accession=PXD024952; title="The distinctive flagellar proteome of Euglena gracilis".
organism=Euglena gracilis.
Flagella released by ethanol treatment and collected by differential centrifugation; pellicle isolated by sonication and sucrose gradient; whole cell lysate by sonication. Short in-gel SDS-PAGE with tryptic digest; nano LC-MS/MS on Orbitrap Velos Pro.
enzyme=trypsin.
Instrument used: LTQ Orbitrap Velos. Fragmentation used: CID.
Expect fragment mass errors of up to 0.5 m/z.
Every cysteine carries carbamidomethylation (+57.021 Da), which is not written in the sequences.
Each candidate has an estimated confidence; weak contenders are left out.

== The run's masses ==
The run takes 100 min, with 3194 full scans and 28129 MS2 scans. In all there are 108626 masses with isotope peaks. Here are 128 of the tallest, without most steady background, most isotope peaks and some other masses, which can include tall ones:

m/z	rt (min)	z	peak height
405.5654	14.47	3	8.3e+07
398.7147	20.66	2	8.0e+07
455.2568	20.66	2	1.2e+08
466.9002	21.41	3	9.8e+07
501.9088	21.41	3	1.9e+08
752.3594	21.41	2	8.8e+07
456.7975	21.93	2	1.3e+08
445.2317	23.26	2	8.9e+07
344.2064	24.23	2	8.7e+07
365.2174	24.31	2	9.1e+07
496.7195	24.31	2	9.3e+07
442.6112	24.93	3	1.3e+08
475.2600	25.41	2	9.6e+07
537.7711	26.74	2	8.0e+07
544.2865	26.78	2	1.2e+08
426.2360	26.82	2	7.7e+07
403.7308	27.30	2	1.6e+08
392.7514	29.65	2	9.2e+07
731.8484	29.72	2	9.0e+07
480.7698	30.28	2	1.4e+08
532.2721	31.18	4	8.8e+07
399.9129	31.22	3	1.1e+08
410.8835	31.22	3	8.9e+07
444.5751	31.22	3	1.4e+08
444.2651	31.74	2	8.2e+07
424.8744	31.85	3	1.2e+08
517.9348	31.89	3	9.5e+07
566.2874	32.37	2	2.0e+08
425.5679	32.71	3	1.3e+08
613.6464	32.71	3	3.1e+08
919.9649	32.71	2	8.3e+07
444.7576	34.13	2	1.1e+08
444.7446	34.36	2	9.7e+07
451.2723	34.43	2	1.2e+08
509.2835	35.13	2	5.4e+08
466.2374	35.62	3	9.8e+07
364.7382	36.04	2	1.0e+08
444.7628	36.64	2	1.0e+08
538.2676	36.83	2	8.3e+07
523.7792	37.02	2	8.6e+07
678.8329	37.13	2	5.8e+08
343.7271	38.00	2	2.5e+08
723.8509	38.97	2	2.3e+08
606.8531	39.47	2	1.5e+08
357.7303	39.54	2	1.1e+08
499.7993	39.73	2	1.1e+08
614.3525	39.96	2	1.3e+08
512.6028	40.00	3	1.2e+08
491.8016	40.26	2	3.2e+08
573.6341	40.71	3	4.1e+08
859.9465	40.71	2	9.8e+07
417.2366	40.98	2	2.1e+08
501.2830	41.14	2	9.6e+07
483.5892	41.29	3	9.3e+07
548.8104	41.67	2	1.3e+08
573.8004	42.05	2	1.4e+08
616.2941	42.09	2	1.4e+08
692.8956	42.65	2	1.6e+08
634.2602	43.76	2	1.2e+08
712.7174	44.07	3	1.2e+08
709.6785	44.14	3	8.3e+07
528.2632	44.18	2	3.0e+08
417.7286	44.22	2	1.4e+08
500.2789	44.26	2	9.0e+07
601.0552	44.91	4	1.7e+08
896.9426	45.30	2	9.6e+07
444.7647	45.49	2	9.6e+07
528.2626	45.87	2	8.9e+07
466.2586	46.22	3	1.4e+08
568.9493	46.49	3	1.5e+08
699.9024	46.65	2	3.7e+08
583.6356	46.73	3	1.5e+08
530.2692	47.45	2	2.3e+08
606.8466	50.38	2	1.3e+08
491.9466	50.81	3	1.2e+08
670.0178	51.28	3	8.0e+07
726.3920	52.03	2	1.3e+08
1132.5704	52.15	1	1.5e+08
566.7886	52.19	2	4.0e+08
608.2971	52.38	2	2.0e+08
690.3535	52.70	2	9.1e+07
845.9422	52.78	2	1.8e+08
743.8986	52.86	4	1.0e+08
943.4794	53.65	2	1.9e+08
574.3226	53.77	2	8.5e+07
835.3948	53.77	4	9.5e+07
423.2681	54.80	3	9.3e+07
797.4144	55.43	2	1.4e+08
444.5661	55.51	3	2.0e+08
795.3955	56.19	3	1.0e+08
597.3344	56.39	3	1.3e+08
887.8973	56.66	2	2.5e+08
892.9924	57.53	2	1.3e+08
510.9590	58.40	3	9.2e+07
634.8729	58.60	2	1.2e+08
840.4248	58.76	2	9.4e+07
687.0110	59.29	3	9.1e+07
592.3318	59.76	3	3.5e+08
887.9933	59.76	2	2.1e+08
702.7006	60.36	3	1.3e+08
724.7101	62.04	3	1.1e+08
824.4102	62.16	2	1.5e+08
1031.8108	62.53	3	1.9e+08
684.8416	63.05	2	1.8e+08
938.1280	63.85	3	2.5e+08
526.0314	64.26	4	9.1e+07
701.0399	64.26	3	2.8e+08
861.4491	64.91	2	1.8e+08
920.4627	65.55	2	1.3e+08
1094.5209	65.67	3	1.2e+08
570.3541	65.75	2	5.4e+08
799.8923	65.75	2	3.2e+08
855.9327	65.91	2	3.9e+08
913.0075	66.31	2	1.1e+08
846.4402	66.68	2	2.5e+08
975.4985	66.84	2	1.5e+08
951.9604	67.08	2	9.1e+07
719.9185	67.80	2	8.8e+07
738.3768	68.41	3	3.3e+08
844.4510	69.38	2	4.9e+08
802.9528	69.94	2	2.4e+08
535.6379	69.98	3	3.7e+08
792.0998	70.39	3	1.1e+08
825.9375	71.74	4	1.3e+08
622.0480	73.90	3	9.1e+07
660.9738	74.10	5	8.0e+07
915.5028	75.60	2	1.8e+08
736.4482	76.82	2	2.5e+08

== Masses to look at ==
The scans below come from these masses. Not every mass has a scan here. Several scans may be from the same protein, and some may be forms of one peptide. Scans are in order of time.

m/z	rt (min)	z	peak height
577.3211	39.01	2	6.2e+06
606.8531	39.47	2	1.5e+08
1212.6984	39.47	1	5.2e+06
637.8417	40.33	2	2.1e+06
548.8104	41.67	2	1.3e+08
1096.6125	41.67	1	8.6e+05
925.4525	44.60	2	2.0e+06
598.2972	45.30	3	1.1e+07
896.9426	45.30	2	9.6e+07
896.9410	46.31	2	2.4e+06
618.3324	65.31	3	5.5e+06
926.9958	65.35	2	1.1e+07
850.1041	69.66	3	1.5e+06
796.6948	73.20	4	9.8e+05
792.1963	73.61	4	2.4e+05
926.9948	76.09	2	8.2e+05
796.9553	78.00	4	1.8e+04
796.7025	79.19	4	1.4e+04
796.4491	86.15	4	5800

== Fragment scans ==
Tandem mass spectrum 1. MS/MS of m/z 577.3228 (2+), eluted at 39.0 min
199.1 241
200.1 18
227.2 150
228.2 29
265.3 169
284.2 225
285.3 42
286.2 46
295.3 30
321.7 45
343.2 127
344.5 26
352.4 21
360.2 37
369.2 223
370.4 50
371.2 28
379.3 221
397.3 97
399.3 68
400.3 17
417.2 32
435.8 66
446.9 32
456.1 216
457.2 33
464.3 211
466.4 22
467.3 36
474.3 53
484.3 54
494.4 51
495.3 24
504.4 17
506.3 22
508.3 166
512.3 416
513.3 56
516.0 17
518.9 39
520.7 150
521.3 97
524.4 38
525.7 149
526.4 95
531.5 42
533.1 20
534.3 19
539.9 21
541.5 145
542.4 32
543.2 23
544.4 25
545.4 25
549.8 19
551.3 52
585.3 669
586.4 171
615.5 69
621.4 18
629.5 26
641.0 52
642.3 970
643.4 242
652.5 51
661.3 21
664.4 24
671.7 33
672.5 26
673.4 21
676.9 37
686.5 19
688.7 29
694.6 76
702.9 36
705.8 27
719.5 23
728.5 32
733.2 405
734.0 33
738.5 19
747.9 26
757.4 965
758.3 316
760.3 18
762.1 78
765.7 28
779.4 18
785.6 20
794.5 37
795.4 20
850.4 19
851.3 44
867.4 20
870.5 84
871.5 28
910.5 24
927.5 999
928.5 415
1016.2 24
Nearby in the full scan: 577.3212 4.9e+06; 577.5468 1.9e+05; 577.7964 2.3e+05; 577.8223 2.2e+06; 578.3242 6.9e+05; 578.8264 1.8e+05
Best match: no reliable match

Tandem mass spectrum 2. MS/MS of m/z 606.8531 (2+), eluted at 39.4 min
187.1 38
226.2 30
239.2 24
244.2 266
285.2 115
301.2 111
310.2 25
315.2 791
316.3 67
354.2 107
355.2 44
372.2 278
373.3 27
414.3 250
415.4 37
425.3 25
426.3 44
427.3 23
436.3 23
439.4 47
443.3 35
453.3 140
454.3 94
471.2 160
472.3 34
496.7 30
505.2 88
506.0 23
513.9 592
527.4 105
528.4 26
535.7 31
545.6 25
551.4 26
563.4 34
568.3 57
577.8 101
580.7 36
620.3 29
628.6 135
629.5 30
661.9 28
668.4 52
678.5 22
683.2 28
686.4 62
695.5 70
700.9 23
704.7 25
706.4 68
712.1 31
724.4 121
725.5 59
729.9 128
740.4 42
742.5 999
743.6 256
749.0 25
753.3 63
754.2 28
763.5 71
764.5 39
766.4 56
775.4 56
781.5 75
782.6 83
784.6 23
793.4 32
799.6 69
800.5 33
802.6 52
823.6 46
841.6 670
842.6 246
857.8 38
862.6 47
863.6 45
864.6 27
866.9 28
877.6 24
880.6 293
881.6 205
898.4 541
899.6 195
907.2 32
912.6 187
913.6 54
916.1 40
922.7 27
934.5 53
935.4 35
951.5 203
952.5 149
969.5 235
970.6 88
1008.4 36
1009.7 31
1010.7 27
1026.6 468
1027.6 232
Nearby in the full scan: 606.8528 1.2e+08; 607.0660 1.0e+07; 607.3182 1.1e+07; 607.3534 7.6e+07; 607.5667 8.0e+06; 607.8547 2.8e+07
Best match: SVNAVNTLVAPK
Confidence in the match: confident
Source protein: phosphopyruvate hydratase (eno29, Q9LEK6, Euglena gracilis)
Matched peaks: 244.2 y2; 315.2 y3; 414.3 y4; 527.4 y5; 742.5 y7; 841.6 y8; 912.6 y9; 1026.6 y10; 513.9 y10²⁺; 187.1 b2; 301.2 b3; 372.2 b4; 471.2 b5; 686.4 b7; 799.6 b8; 898.4 b9; 969.5 b10; 226.2 y2-H2O; 724.4 y7-H2O; 823.6 y8-H2O; 354.2 b4-H2O; 453.3 b5-H2O; 568.3 b6-NH3; 668.4 b7-H2O; 781.5 b8-H2O; 880.6 b9-H2O; 951.5 b10-H2O; 443.3 a5; 373.3 b4 13C; 415.4 y4 13C; 472.3 b5 13C; 528.4 y5 13C; 743.6 y7 13C; 800.5 b8 13C; 842.6 y8 13C; 881.6 b9-H2O 13C; 899.6 b9 13C; 913.6 y9 13C; 970.6 b10 13C; 1027.6 y10 13C

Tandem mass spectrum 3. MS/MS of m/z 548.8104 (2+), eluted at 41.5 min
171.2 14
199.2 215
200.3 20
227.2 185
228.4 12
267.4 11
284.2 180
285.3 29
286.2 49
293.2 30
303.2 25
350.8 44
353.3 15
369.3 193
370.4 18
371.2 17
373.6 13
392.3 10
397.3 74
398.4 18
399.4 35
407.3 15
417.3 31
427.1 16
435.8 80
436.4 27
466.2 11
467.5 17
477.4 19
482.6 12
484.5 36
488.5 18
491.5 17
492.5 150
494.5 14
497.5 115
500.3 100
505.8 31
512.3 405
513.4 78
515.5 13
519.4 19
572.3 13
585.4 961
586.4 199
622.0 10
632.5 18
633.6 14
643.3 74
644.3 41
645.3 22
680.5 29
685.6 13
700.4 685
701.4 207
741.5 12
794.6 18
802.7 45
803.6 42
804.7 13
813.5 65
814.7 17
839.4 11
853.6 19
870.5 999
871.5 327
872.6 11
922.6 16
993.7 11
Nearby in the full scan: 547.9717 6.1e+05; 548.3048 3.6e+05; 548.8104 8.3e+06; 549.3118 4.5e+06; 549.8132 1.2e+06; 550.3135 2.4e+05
Best match: LIGLDPANQR
Confidence in the match: confident
Source protein: phosphopyruvate hydratase (eno29, Q9LEK6, Euglena gracilis)
Matched peaks: 303.2 y2; 417.3 y3; 585.4 y5; 293.2 y5²⁺; 700.4 y6; 350.8 y6²⁺; 813.5 y7; 870.5 y8; 435.8 y8²⁺; 492.5 y9²⁺; 227.2 b2; 284.2 b3; 397.3 b4; 512.3 b5; 680.5 b7; 286.2 y2-NH3; 399.4 y3-H2O; 199.2 a2; 369.3 a4; 398.4 b4 13C; 513.4 b5 13C; 586.4 y5 13C; 701.4 y6 13C; 814.7 y7 13C; 871.5 y8 13C

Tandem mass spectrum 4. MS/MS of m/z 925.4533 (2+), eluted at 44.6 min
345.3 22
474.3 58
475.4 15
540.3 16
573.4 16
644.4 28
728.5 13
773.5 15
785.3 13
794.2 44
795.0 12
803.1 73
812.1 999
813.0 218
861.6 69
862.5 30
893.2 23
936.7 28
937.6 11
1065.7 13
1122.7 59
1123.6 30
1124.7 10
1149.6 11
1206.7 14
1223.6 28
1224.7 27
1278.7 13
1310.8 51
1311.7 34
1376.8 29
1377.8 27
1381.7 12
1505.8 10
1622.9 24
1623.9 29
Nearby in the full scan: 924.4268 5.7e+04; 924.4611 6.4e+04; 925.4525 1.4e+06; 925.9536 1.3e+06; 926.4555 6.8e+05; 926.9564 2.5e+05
Best match: no reliable match

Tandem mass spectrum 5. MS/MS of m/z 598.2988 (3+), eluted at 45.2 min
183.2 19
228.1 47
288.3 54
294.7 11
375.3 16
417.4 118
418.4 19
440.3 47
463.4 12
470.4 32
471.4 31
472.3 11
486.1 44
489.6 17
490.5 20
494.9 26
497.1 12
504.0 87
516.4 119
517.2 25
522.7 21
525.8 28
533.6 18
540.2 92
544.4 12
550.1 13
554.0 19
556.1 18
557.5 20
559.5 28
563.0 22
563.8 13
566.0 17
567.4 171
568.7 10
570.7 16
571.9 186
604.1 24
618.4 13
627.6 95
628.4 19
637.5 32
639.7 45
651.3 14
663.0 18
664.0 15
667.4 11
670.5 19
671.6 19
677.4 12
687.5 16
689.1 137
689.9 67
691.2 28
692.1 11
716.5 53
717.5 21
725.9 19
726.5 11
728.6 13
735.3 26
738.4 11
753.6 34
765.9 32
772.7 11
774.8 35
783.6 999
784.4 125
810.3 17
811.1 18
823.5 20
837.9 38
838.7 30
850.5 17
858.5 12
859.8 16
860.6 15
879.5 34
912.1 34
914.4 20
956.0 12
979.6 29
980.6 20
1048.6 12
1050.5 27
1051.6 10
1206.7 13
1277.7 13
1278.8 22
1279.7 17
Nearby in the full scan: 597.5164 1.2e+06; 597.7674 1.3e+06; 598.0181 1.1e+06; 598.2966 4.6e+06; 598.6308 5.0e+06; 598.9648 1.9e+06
Best match: GAVPSGASTGEYEAVELR
Confidence in the match: confident
Source protein: phosphopyruvate hydratase (eno29, Q9LEK6, Euglena gracilis)
Matched peaks: 288.3 y2; 417.4 y3; 516.4 y4; 716.5 y6; 879.5 y7; 440.3 y7²⁺; 627.6 y11²⁺; 783.6 y15²⁺; 228.1 b3; 540.2 b7; 914.4 b11; 689.1 b15²⁺; 753.6 b16²⁺; 418.4 y3 13C; 517.2 y4 13C; 717.5 y6 13C

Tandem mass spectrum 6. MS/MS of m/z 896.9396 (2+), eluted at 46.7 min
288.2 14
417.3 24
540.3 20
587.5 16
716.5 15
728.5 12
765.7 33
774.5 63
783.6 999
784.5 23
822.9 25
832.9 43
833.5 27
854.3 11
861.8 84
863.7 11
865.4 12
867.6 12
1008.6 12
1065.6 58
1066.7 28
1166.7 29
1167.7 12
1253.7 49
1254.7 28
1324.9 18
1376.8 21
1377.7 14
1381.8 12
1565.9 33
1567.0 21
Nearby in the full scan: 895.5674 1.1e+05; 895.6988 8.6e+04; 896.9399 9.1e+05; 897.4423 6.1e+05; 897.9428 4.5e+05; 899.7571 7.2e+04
The same neutral mass as scan 5, in a different charge state. Shared peaks include scan 5's b7, y2, y3, y6 and y15²⁺.
Best match: GAVPSGASTGEYEAVELR
Confidence in the match: confident
Source protein: phosphopyruvate hydratase (eno29, Q9LEK6, Euglena gracilis)
Matched peaks: 288.2 y2; 417.3 y3; 587.5 y5; 716.5 y6; 1008.6 y8; 1065.6 y9; 1166.7 y10; 1253.7 y11; 1381.8 y13; 1565.9 y15; 783.6 y15²⁺; 832.9 y16²⁺; 540.3 b7; 728.5 b9; 1376.8 b15; 774.5 y15-H2O²⁺; 1066.7 y9 13C; 1167.7 y10 13C; 1254.7 y11 13C; 1377.7 b15 13C; 1567.0 y15 13C

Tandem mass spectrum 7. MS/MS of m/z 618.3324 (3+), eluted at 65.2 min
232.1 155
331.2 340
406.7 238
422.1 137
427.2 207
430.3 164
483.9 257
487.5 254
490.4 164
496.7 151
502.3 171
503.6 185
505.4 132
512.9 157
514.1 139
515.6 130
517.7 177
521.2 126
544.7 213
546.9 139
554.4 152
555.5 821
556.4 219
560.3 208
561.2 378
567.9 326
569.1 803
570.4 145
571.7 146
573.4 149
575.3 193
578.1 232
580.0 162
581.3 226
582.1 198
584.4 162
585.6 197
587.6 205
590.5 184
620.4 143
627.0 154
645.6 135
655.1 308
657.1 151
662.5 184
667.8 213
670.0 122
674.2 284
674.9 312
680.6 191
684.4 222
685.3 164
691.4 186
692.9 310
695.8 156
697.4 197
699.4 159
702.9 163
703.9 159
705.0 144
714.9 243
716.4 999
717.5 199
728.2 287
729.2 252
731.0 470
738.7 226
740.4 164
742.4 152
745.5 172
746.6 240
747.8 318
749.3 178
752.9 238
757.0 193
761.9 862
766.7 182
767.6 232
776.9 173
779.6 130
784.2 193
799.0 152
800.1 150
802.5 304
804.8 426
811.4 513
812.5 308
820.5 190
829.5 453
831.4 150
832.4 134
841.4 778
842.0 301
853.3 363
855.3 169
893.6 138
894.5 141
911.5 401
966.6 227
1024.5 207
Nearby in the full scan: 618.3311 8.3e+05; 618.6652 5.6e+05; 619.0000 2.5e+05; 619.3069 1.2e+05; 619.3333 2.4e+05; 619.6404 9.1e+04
Best match: GNPTVEVDVILDNGVVGR
Confidence in the match: confident
Source protein: phosphopyruvate hydratase (eno29, Q9LEK6, Euglena gracilis)
Matched peaks: 232.1 y2; 331.2 y3; 430.3 y4; 716.4 y7; 829.5 y8; 692.9 y13²⁺; 742.4 y14²⁺; 841.4 y16²⁺; 697.4 b7; 911.5 b9; 1024.5 b10; 627.0 b12²⁺; 761.9 b15²⁺; 811.4 b16²⁺; 584.4 y6-NH3; 699.4 y7-NH3; 581.3 b6-NH3; 674.9 b13-H2O²⁺; 802.5 b16-H2O²⁺; 717.5 y7 13C

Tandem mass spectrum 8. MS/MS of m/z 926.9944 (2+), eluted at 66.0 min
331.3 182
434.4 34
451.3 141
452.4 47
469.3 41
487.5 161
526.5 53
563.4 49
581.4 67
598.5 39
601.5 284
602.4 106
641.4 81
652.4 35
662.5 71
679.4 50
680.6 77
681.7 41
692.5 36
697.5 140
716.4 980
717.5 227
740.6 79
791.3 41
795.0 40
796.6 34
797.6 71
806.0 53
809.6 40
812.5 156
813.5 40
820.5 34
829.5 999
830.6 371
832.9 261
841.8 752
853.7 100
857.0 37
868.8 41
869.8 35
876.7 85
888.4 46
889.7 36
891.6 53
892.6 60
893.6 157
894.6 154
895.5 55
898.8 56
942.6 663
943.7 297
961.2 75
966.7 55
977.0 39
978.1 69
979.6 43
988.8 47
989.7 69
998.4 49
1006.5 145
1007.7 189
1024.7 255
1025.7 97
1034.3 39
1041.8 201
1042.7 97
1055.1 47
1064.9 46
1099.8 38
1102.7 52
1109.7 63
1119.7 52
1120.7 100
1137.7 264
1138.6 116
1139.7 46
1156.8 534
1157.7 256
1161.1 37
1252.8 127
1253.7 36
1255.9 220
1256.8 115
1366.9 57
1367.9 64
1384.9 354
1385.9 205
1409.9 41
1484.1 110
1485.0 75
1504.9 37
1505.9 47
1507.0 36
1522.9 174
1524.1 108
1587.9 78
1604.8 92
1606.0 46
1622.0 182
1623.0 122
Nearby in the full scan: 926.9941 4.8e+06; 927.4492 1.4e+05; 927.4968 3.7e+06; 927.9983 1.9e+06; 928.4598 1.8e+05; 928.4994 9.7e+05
Same neutral mass as scan 7, in a different charge state. The peaks in common include scan 7's b7, b10, y3, y7, y8 and y16²⁺.
Best match: GNPTVEVDVILDNGVVGR
Confidence in the match: confident
Source protein: phosphopyruvate hydratase (eno29, Q9LEK6, Euglena gracilis)
Matched peaks: 331.3 y3; 487.5 y5; 601.5 y6; 716.4 y7; 829.5 y8; 942.6 y9; 1041.8 y10; 1156.8 y11; 1255.9 y12; 1384.9 y13; 1484.1 y14; 841.8 y16²⁺; 469.3 b5; 598.5 b6; 697.5 b7; 812.5 b8; 1024.7 b10; 1137.7 b11; 1252.8 b12; 1522.9 b15; 1622.0 b16; 1367.9 y13-NH3; 451.3 b5-H2O; 581.4 b6-NH3; 679.4 b7-H2O; 680.6 b7-NH3; 893.6 b9-H2O; 1006.5 b10-H2O; 1007.7 b10-NH3; 1119.7 b11-H2O; 1120.7 b11-NH3; 1504.9 b15-H2O; 1505.9 b15-NH3; 1109.7 a11; 602.4 y6 13C; 681.7 b7-NH3 13C; 717.5 y7 13C; 813.5 b8 13C; 830.6 y8 13C; 943.7 y9 13C; 1025.7 b10 13C; 1042.7 y10 13C; 1138.6 b11 13C; 1157.7 y11 13C; 1253.7 b12 13C; 1256.8 y12 13C; 1385.9 y13 13C; 1485.0 y14 13C; 1507.0 b15-NH3 13C; 1623.0 b16 13C

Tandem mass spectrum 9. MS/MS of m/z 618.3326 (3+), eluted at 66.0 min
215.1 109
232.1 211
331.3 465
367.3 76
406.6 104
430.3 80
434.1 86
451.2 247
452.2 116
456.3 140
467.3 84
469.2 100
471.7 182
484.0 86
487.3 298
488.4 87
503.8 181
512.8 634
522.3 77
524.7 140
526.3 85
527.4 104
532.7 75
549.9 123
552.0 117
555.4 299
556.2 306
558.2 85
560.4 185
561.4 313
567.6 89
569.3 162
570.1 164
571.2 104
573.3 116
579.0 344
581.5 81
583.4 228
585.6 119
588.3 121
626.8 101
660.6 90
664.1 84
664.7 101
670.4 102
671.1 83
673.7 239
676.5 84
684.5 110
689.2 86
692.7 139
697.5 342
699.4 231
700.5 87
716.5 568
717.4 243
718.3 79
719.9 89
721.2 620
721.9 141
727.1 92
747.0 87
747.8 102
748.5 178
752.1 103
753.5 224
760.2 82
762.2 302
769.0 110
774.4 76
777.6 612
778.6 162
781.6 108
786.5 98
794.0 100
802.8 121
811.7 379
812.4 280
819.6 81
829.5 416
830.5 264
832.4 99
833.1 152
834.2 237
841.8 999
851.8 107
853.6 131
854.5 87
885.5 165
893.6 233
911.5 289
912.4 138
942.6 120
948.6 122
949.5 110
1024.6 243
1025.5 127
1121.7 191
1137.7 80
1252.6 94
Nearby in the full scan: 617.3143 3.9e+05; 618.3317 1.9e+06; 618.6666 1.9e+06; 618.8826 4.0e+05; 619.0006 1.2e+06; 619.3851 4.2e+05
The same precursor as scan 7. Recurring here: scan 7's b15²⁺, b16²⁺, y2, y3, y4, y7, y8 and y16²⁺.
Best match: GNPTVEVDVILDNGVVGR
Confidence in the match: confident
Source protein: phosphopyruvate hydratase (eno29, Q9LEK6, Euglena gracilis)
Matched peaks: 232.1 y2; 331.3 y3; 430.3 y4; 487.3 y5; 716.5 y7; 829.5 y8; 942.6 y9; 579.0 y11²⁺; 841.8 y16²⁺; 469.2 b5; 697.5 b7; 812.4 b8; 911.5 b9; 456.3 b9²⁺; 1024.6 b10; 512.8 b10²⁺; 1137.7 b11; 626.8 b12²⁺; 762.2 b15²⁺; 811.7 b16²⁺; 215.1 y2-NH3; 583.4 y6-H2O; 451.2 b5-H2O; 488.4 y5 13C; 717.4 y7 13C; 830.5 y8 13C; 912.4 b9 13C; 1025.5 b10 13C

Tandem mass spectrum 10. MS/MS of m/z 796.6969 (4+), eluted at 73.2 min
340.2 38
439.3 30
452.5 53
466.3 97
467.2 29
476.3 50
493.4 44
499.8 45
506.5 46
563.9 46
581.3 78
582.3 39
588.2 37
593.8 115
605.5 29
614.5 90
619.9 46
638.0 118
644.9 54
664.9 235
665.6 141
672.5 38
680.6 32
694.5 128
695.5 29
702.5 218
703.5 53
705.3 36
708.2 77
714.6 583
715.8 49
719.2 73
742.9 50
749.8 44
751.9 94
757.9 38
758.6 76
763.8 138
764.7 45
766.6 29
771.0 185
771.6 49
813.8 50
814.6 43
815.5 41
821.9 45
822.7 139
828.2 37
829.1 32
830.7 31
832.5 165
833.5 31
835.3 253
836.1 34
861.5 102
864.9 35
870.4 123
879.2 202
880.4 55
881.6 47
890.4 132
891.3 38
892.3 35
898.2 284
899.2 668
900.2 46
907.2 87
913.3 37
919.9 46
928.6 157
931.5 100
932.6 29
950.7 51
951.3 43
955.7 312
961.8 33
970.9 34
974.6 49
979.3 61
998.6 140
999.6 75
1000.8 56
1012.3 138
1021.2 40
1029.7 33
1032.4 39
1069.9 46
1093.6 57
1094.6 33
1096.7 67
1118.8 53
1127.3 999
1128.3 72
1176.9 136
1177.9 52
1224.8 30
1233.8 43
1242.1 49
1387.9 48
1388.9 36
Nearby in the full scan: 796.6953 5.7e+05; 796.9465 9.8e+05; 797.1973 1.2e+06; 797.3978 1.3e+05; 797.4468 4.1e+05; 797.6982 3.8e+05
Best match: QHNIPELVN[Deamidated]DLIQQLVTTKPAQPVAFLR
Confidence in the match: fairly confident
Source protein: phosphopyruvate hydratase (eno29, Q9LEK6, Euglena gracilis)
Matched peaks: 605.5 y5; 702.5 y6; 830.7 y7; 998.6 y9; 614.5 y11²⁺; 664.9 y12²⁺; 714.6 y13²⁺; 771.0 y14²⁺; 835.3 y15²⁺; 899.2 y16²⁺; 955.7 y17²⁺; 1012.3 y18²⁺; 1069.9 y19²⁺; 1127.3 y20²⁺; 751.9 y20³⁺; 1176.9 y21²⁺; 898.2 y24³⁺; 493.4 b4; 832.5 b7; 931.5 b8; 466.3 b8²⁺; 638.0 b11²⁺; 1387.9 b12; 694.5 b12²⁺; 879.2 b15²⁺; 928.6 b16²⁺; 822.7 b14²⁺ or y22³⁺; 870.4 b15-H2O²⁺ or b15-NH3²⁺; 703.5 y6 13C; 833.5 b7 13C; 932.6 b8 13C; 999.6 y9 13C; 1388.9 b12 13C

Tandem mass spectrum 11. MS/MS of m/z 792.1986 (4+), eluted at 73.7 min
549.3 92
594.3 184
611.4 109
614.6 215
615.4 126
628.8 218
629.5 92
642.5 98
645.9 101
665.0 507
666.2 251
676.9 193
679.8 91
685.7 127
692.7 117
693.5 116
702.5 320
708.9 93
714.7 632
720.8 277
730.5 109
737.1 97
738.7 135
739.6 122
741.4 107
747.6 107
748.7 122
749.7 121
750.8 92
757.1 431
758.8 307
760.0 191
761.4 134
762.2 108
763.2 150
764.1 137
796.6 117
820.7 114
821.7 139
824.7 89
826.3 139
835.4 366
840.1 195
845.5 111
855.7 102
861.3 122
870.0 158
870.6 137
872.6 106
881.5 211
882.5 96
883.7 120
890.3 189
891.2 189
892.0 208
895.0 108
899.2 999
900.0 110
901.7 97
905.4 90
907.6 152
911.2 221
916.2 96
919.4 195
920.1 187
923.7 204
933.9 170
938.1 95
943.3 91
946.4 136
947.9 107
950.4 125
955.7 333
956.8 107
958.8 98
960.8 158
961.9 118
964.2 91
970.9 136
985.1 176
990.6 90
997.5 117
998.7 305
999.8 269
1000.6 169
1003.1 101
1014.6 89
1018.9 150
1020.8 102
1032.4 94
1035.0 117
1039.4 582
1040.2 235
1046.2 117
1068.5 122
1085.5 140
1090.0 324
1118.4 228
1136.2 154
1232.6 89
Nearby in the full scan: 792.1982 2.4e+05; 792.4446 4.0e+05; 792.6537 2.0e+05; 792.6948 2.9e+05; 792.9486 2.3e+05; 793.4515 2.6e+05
Compared with scan 10, the neutral mass is about 17.99 Da lighter. Recurring here: scan 10's y6, y9, y12²⁺, y13²⁺, y15²⁺, y16²⁺ and y17²⁺.
Best match: [Gln->pyro-Glu]-QHNIPELVNDLIQQLVTTKPAQPVAFLR
Confidence in the match: tentative
Source protein: phosphopyruvate hydratase (eno29, Q9LEK6, Euglena gracilis), if the peptide is right
Matched peaks: 702.5 y6; 901.7 y8; 998.7 y9; 665.0 y12²⁺; 714.7 y13²⁺; 835.4 y15²⁺; 899.2 y16²⁺; 955.7 y17²⁺; 1020.8 b18²⁺

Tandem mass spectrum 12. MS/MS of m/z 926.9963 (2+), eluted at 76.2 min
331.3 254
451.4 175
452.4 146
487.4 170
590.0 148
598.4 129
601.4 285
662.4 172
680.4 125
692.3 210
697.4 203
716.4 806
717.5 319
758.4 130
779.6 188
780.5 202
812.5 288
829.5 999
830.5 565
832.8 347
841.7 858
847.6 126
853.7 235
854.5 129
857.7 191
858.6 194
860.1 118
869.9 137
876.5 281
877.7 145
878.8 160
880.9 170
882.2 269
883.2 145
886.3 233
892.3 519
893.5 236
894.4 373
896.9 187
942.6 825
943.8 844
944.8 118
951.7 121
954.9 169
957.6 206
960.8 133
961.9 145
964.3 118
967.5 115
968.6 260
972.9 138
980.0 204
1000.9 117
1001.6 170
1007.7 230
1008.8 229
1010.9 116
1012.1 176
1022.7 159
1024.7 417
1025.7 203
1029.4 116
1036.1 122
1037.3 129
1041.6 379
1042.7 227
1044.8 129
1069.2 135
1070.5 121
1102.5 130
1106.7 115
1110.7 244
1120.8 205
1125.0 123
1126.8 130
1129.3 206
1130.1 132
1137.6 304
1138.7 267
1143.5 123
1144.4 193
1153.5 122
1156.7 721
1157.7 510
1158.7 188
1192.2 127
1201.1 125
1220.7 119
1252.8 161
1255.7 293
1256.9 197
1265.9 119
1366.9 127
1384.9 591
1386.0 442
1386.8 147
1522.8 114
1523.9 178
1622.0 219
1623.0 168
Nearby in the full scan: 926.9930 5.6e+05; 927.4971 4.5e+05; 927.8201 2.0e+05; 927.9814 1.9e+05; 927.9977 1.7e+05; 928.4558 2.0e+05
The same neutral mass as scan 9, at another charge, but 10 min later. Recurring here: scan 9's b10, b11, y3, y5, y7, y8, y9 and y16²⁺.
Best match: GNPTVEVDVILDNGVVGR
Confidence in the match: confident
Source protein: phosphopyruvate hydratase (eno29, Q9LEK6, Euglena gracilis)
Matched peaks: 331.3 y3; 487.4 y5; 601.4 y6; 716.4 y7; 829.5 y8; 942.6 y9; 1041.6 y10; 1156.7 y11; 1255.7 y12; 1384.9 y13; 841.7 y16²⁺; 598.4 b6; 697.4 b7; 812.5 b8; 1024.7 b10; 1137.6 b11; 1252.8 b12; 1522.8 b15; 1622.0 b16; 451.4 b5-H2O; 680.4 b7-NH3; 1366.9 b13 or y13-H2O; 717.5 y7 13C; 830.5 y8 13C; 1025.7 b10 13C; 1042.7 y10 13C; 1157.7 y11 13C; 1256.9 y12 13C; 1386.0 y13 13C; 1623.0 b16 13C

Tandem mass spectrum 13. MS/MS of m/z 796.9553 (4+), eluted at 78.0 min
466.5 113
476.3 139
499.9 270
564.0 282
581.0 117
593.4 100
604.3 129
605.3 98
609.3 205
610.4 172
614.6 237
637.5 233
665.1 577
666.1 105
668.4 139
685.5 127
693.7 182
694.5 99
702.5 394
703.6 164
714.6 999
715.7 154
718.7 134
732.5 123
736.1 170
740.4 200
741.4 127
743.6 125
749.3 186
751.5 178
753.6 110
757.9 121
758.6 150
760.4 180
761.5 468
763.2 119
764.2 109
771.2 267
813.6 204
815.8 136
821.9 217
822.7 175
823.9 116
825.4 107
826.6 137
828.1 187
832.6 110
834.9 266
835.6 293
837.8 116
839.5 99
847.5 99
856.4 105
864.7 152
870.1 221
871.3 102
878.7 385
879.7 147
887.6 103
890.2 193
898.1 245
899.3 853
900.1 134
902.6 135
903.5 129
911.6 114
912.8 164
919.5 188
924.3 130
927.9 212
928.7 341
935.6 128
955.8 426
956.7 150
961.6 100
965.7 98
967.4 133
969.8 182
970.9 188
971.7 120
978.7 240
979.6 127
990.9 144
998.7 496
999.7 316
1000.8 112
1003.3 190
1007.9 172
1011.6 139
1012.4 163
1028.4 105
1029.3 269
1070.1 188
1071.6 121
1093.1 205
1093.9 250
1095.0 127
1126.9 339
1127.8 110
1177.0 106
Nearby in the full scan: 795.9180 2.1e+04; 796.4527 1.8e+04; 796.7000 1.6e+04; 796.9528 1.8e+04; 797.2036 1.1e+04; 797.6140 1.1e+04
Best match: QHNIPELVNDLIQQLVTTKPAQPVAFLR with an M+2 precursor
Confidence in the match: confident
Source protein: phosphopyruvate hydratase (eno29, Q9LEK6, Euglena gracilis)
Matched peaks: 702.5 y6; 998.7 y9; 665.1 y12²⁺; 714.6 y13²⁺; 771.2 y14²⁺; 899.3 y16²⁺; 955.8 y17²⁺; 1012.4 y18²⁺; 832.6 b7; 878.7 b15²⁺; 978.7 b17²⁺; 1029.3 b18²⁺; 761.5 b20³⁺; 1126.9 y10 or y20²⁺; 703.6 y6 13C; 999.7 y9 13C

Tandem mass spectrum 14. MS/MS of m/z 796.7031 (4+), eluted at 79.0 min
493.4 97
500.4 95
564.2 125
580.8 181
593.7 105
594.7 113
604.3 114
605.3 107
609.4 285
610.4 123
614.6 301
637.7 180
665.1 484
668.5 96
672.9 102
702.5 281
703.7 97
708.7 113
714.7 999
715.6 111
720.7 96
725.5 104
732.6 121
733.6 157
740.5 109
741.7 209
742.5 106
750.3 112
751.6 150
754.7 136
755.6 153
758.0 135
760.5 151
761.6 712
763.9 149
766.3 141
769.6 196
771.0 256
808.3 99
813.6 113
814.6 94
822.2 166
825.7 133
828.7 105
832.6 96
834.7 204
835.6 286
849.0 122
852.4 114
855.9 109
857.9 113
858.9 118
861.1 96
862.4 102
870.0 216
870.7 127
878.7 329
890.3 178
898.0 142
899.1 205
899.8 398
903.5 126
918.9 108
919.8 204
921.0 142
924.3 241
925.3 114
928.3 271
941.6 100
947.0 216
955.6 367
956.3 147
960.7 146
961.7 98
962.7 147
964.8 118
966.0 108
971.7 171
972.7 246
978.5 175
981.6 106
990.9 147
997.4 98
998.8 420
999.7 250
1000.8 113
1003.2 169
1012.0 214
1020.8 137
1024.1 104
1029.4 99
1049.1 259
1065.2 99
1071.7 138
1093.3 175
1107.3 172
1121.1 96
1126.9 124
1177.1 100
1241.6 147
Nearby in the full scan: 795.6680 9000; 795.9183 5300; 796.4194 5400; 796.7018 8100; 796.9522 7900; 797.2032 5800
Best match: QHNIPELVNDLIQQLVTTKPAQPVAFLR with an M+1 precursor
Confidence in the match: fairly confident
Source protein: phosphopyruvate hydratase (eno29, Q9LEK6, Euglena gracilis)
Matched peaks: 702.5 y6; 998.8 y9; 614.6 y11²⁺; 665.1 y12²⁺; 714.7 y13²⁺; 771.0 y14²⁺; 899.1 y16²⁺; 955.6 y17²⁺; 832.6 b7; 878.7 b15²⁺; 978.5 b17²⁺; 1093.3 b19²⁺; 761.6 b20³⁺; 1177.1 b21²⁺; 1126.9 y20²⁺ or y10; 703.7 y6 13C; 999.7 y9 13C

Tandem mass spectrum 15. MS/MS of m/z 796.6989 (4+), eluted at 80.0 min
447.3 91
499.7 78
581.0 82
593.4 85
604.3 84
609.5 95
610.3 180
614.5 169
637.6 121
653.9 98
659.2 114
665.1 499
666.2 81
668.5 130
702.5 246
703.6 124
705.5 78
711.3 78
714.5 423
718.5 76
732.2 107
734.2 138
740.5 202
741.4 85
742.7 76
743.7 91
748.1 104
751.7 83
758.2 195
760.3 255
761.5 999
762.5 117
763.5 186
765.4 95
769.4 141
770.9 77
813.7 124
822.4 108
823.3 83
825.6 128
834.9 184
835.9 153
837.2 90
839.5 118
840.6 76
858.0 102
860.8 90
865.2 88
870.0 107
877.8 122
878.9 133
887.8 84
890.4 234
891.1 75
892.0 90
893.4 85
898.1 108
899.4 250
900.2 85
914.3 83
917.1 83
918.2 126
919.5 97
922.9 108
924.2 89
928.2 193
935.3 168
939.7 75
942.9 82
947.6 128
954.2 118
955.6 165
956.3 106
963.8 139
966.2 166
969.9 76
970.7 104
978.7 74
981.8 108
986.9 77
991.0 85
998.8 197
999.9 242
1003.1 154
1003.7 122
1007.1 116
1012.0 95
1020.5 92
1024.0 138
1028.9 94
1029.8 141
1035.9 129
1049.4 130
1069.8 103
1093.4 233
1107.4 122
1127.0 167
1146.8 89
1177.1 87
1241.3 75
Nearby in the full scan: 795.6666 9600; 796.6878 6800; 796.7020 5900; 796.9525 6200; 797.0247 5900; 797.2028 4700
Best match: Q[Deamidated]HNIPELVNDLIQQLVTTKPAQPVAFLR
Confidence in the match: doubtful
Other contenders: QHN[Deamidated]IPELVNDLIQQLVTTKPAQPVAFLR - doubtful; QHNIPELVN[Deamidated]DLIQQLVTTKPAQPVAFLR - doubtful; QHNIPELVNDLIQQLVTTKPAQPVAFLR with an M+1 precursor - doubtful
Source protein: phosphopyruvate hydratase (eno29, Q9LEK6, Euglena gracilis)
Matched peaks for the leading candidate: 998.8 y9; 665.1 y12²⁺; 714.5 y13²⁺; 899.4 y16²⁺; 1069.8 y19²⁺; 702.5 y6 or b6-H2O; 1127.0 y20²⁺ or y10

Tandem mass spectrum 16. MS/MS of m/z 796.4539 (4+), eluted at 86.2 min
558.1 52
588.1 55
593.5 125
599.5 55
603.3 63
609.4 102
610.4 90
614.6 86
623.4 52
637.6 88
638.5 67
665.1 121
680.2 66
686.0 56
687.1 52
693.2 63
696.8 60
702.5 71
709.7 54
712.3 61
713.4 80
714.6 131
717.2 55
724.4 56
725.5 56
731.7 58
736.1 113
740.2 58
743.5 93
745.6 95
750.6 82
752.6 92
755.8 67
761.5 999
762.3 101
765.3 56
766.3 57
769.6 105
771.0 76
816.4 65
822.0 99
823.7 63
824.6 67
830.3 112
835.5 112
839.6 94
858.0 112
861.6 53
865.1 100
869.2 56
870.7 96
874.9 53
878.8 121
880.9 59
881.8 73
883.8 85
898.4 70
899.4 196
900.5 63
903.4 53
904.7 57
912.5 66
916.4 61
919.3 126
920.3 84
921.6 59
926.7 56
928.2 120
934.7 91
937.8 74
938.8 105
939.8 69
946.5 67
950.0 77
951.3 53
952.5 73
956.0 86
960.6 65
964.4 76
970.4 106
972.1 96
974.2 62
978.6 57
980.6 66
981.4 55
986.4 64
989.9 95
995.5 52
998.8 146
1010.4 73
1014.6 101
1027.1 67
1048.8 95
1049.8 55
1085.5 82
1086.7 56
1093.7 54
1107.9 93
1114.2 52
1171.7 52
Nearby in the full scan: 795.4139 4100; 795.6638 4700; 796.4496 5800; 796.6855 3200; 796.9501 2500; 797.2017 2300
Compared with scan 10, this peptide measures about 0.97 Da lighter. The peaks in common include scan 10's b16²⁺, y6, y11²⁺, y12²⁺, y13²⁺, y15²⁺, y16²⁺ and y17²⁺.
Best match: QHNIPELVNDLIQQLVTTKPAQPVAFLR
Confidence in the match: leaning
Source protein: phosphopyruvate hydratase (eno29, Q9LEK6, Euglena gracilis), if the peptide is right
Matched peaks: 702.5 y6; 614.6 y11²⁺; 665.1 y12²⁺; 714.6 y13²⁺; 835.5 y15²⁺; 899.4 y16²⁺; 956.0 y17²⁺; 878.8 b15²⁺; 928.2 b16²⁺; 761.5 b20³⁺; 637.6 b11²⁺ or y17³⁺

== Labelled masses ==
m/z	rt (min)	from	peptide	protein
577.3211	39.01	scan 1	unassigned	-
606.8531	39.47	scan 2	SVNAVNTLVAPK	eno29
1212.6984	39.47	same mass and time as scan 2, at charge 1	SVNAVNTLVAPK	eno29
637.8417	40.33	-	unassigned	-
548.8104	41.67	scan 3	LIGLDPANQR	eno29
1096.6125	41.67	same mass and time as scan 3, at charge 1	LIGLDPANQR	eno29
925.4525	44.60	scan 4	unassigned	-
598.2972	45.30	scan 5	GAVPSGASTGEYEAVELR	eno29
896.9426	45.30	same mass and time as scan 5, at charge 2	GAVPSGASTGEYEAVELR	eno29
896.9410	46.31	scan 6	GAVPSGASTGEYEAVELR	eno29
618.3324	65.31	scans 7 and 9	GNPTVEVDVILDNGVVGR	eno29
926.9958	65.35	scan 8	GNPTVEVDVILDNGVVGR	eno29
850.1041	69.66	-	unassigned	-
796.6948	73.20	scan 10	QHNIPELVN[Deamidated]DLIQQLVTTKPAQPVAFLR	eno29
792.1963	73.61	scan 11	[Gln->pyro-Glu]-QHNIPELVNDLIQQLVTTKPAQPVAFLR (uncertain)	eno29, if the peptide is right
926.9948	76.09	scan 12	GNPTVEVDVILDNGVVGR	eno29
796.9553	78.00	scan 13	QHNIPELVNDLIQQLVTTKPAQPVAFLR with an M+2 precursor	eno29
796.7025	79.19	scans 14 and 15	QHNIPELVNDLIQQLVTTKPAQPVAFLR with an M+1 precursor	eno29
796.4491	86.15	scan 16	QHNIPELVNDLIQQLVTTKPAQPVAFLR (uncertain)	eno29, if the peptide is right

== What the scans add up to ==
- Scans 2, 3, 5, 6, 7, 8, 9, 10, 12, 13, 14 and 15: 5 peptides of phosphopyruvate hydratase (eno29, Q9LEK6, Euglena gracilis). These scans cover residues 20-47, 70-105 and 120-141 of its 485 residues. Scans 11 and 16 may belong here too.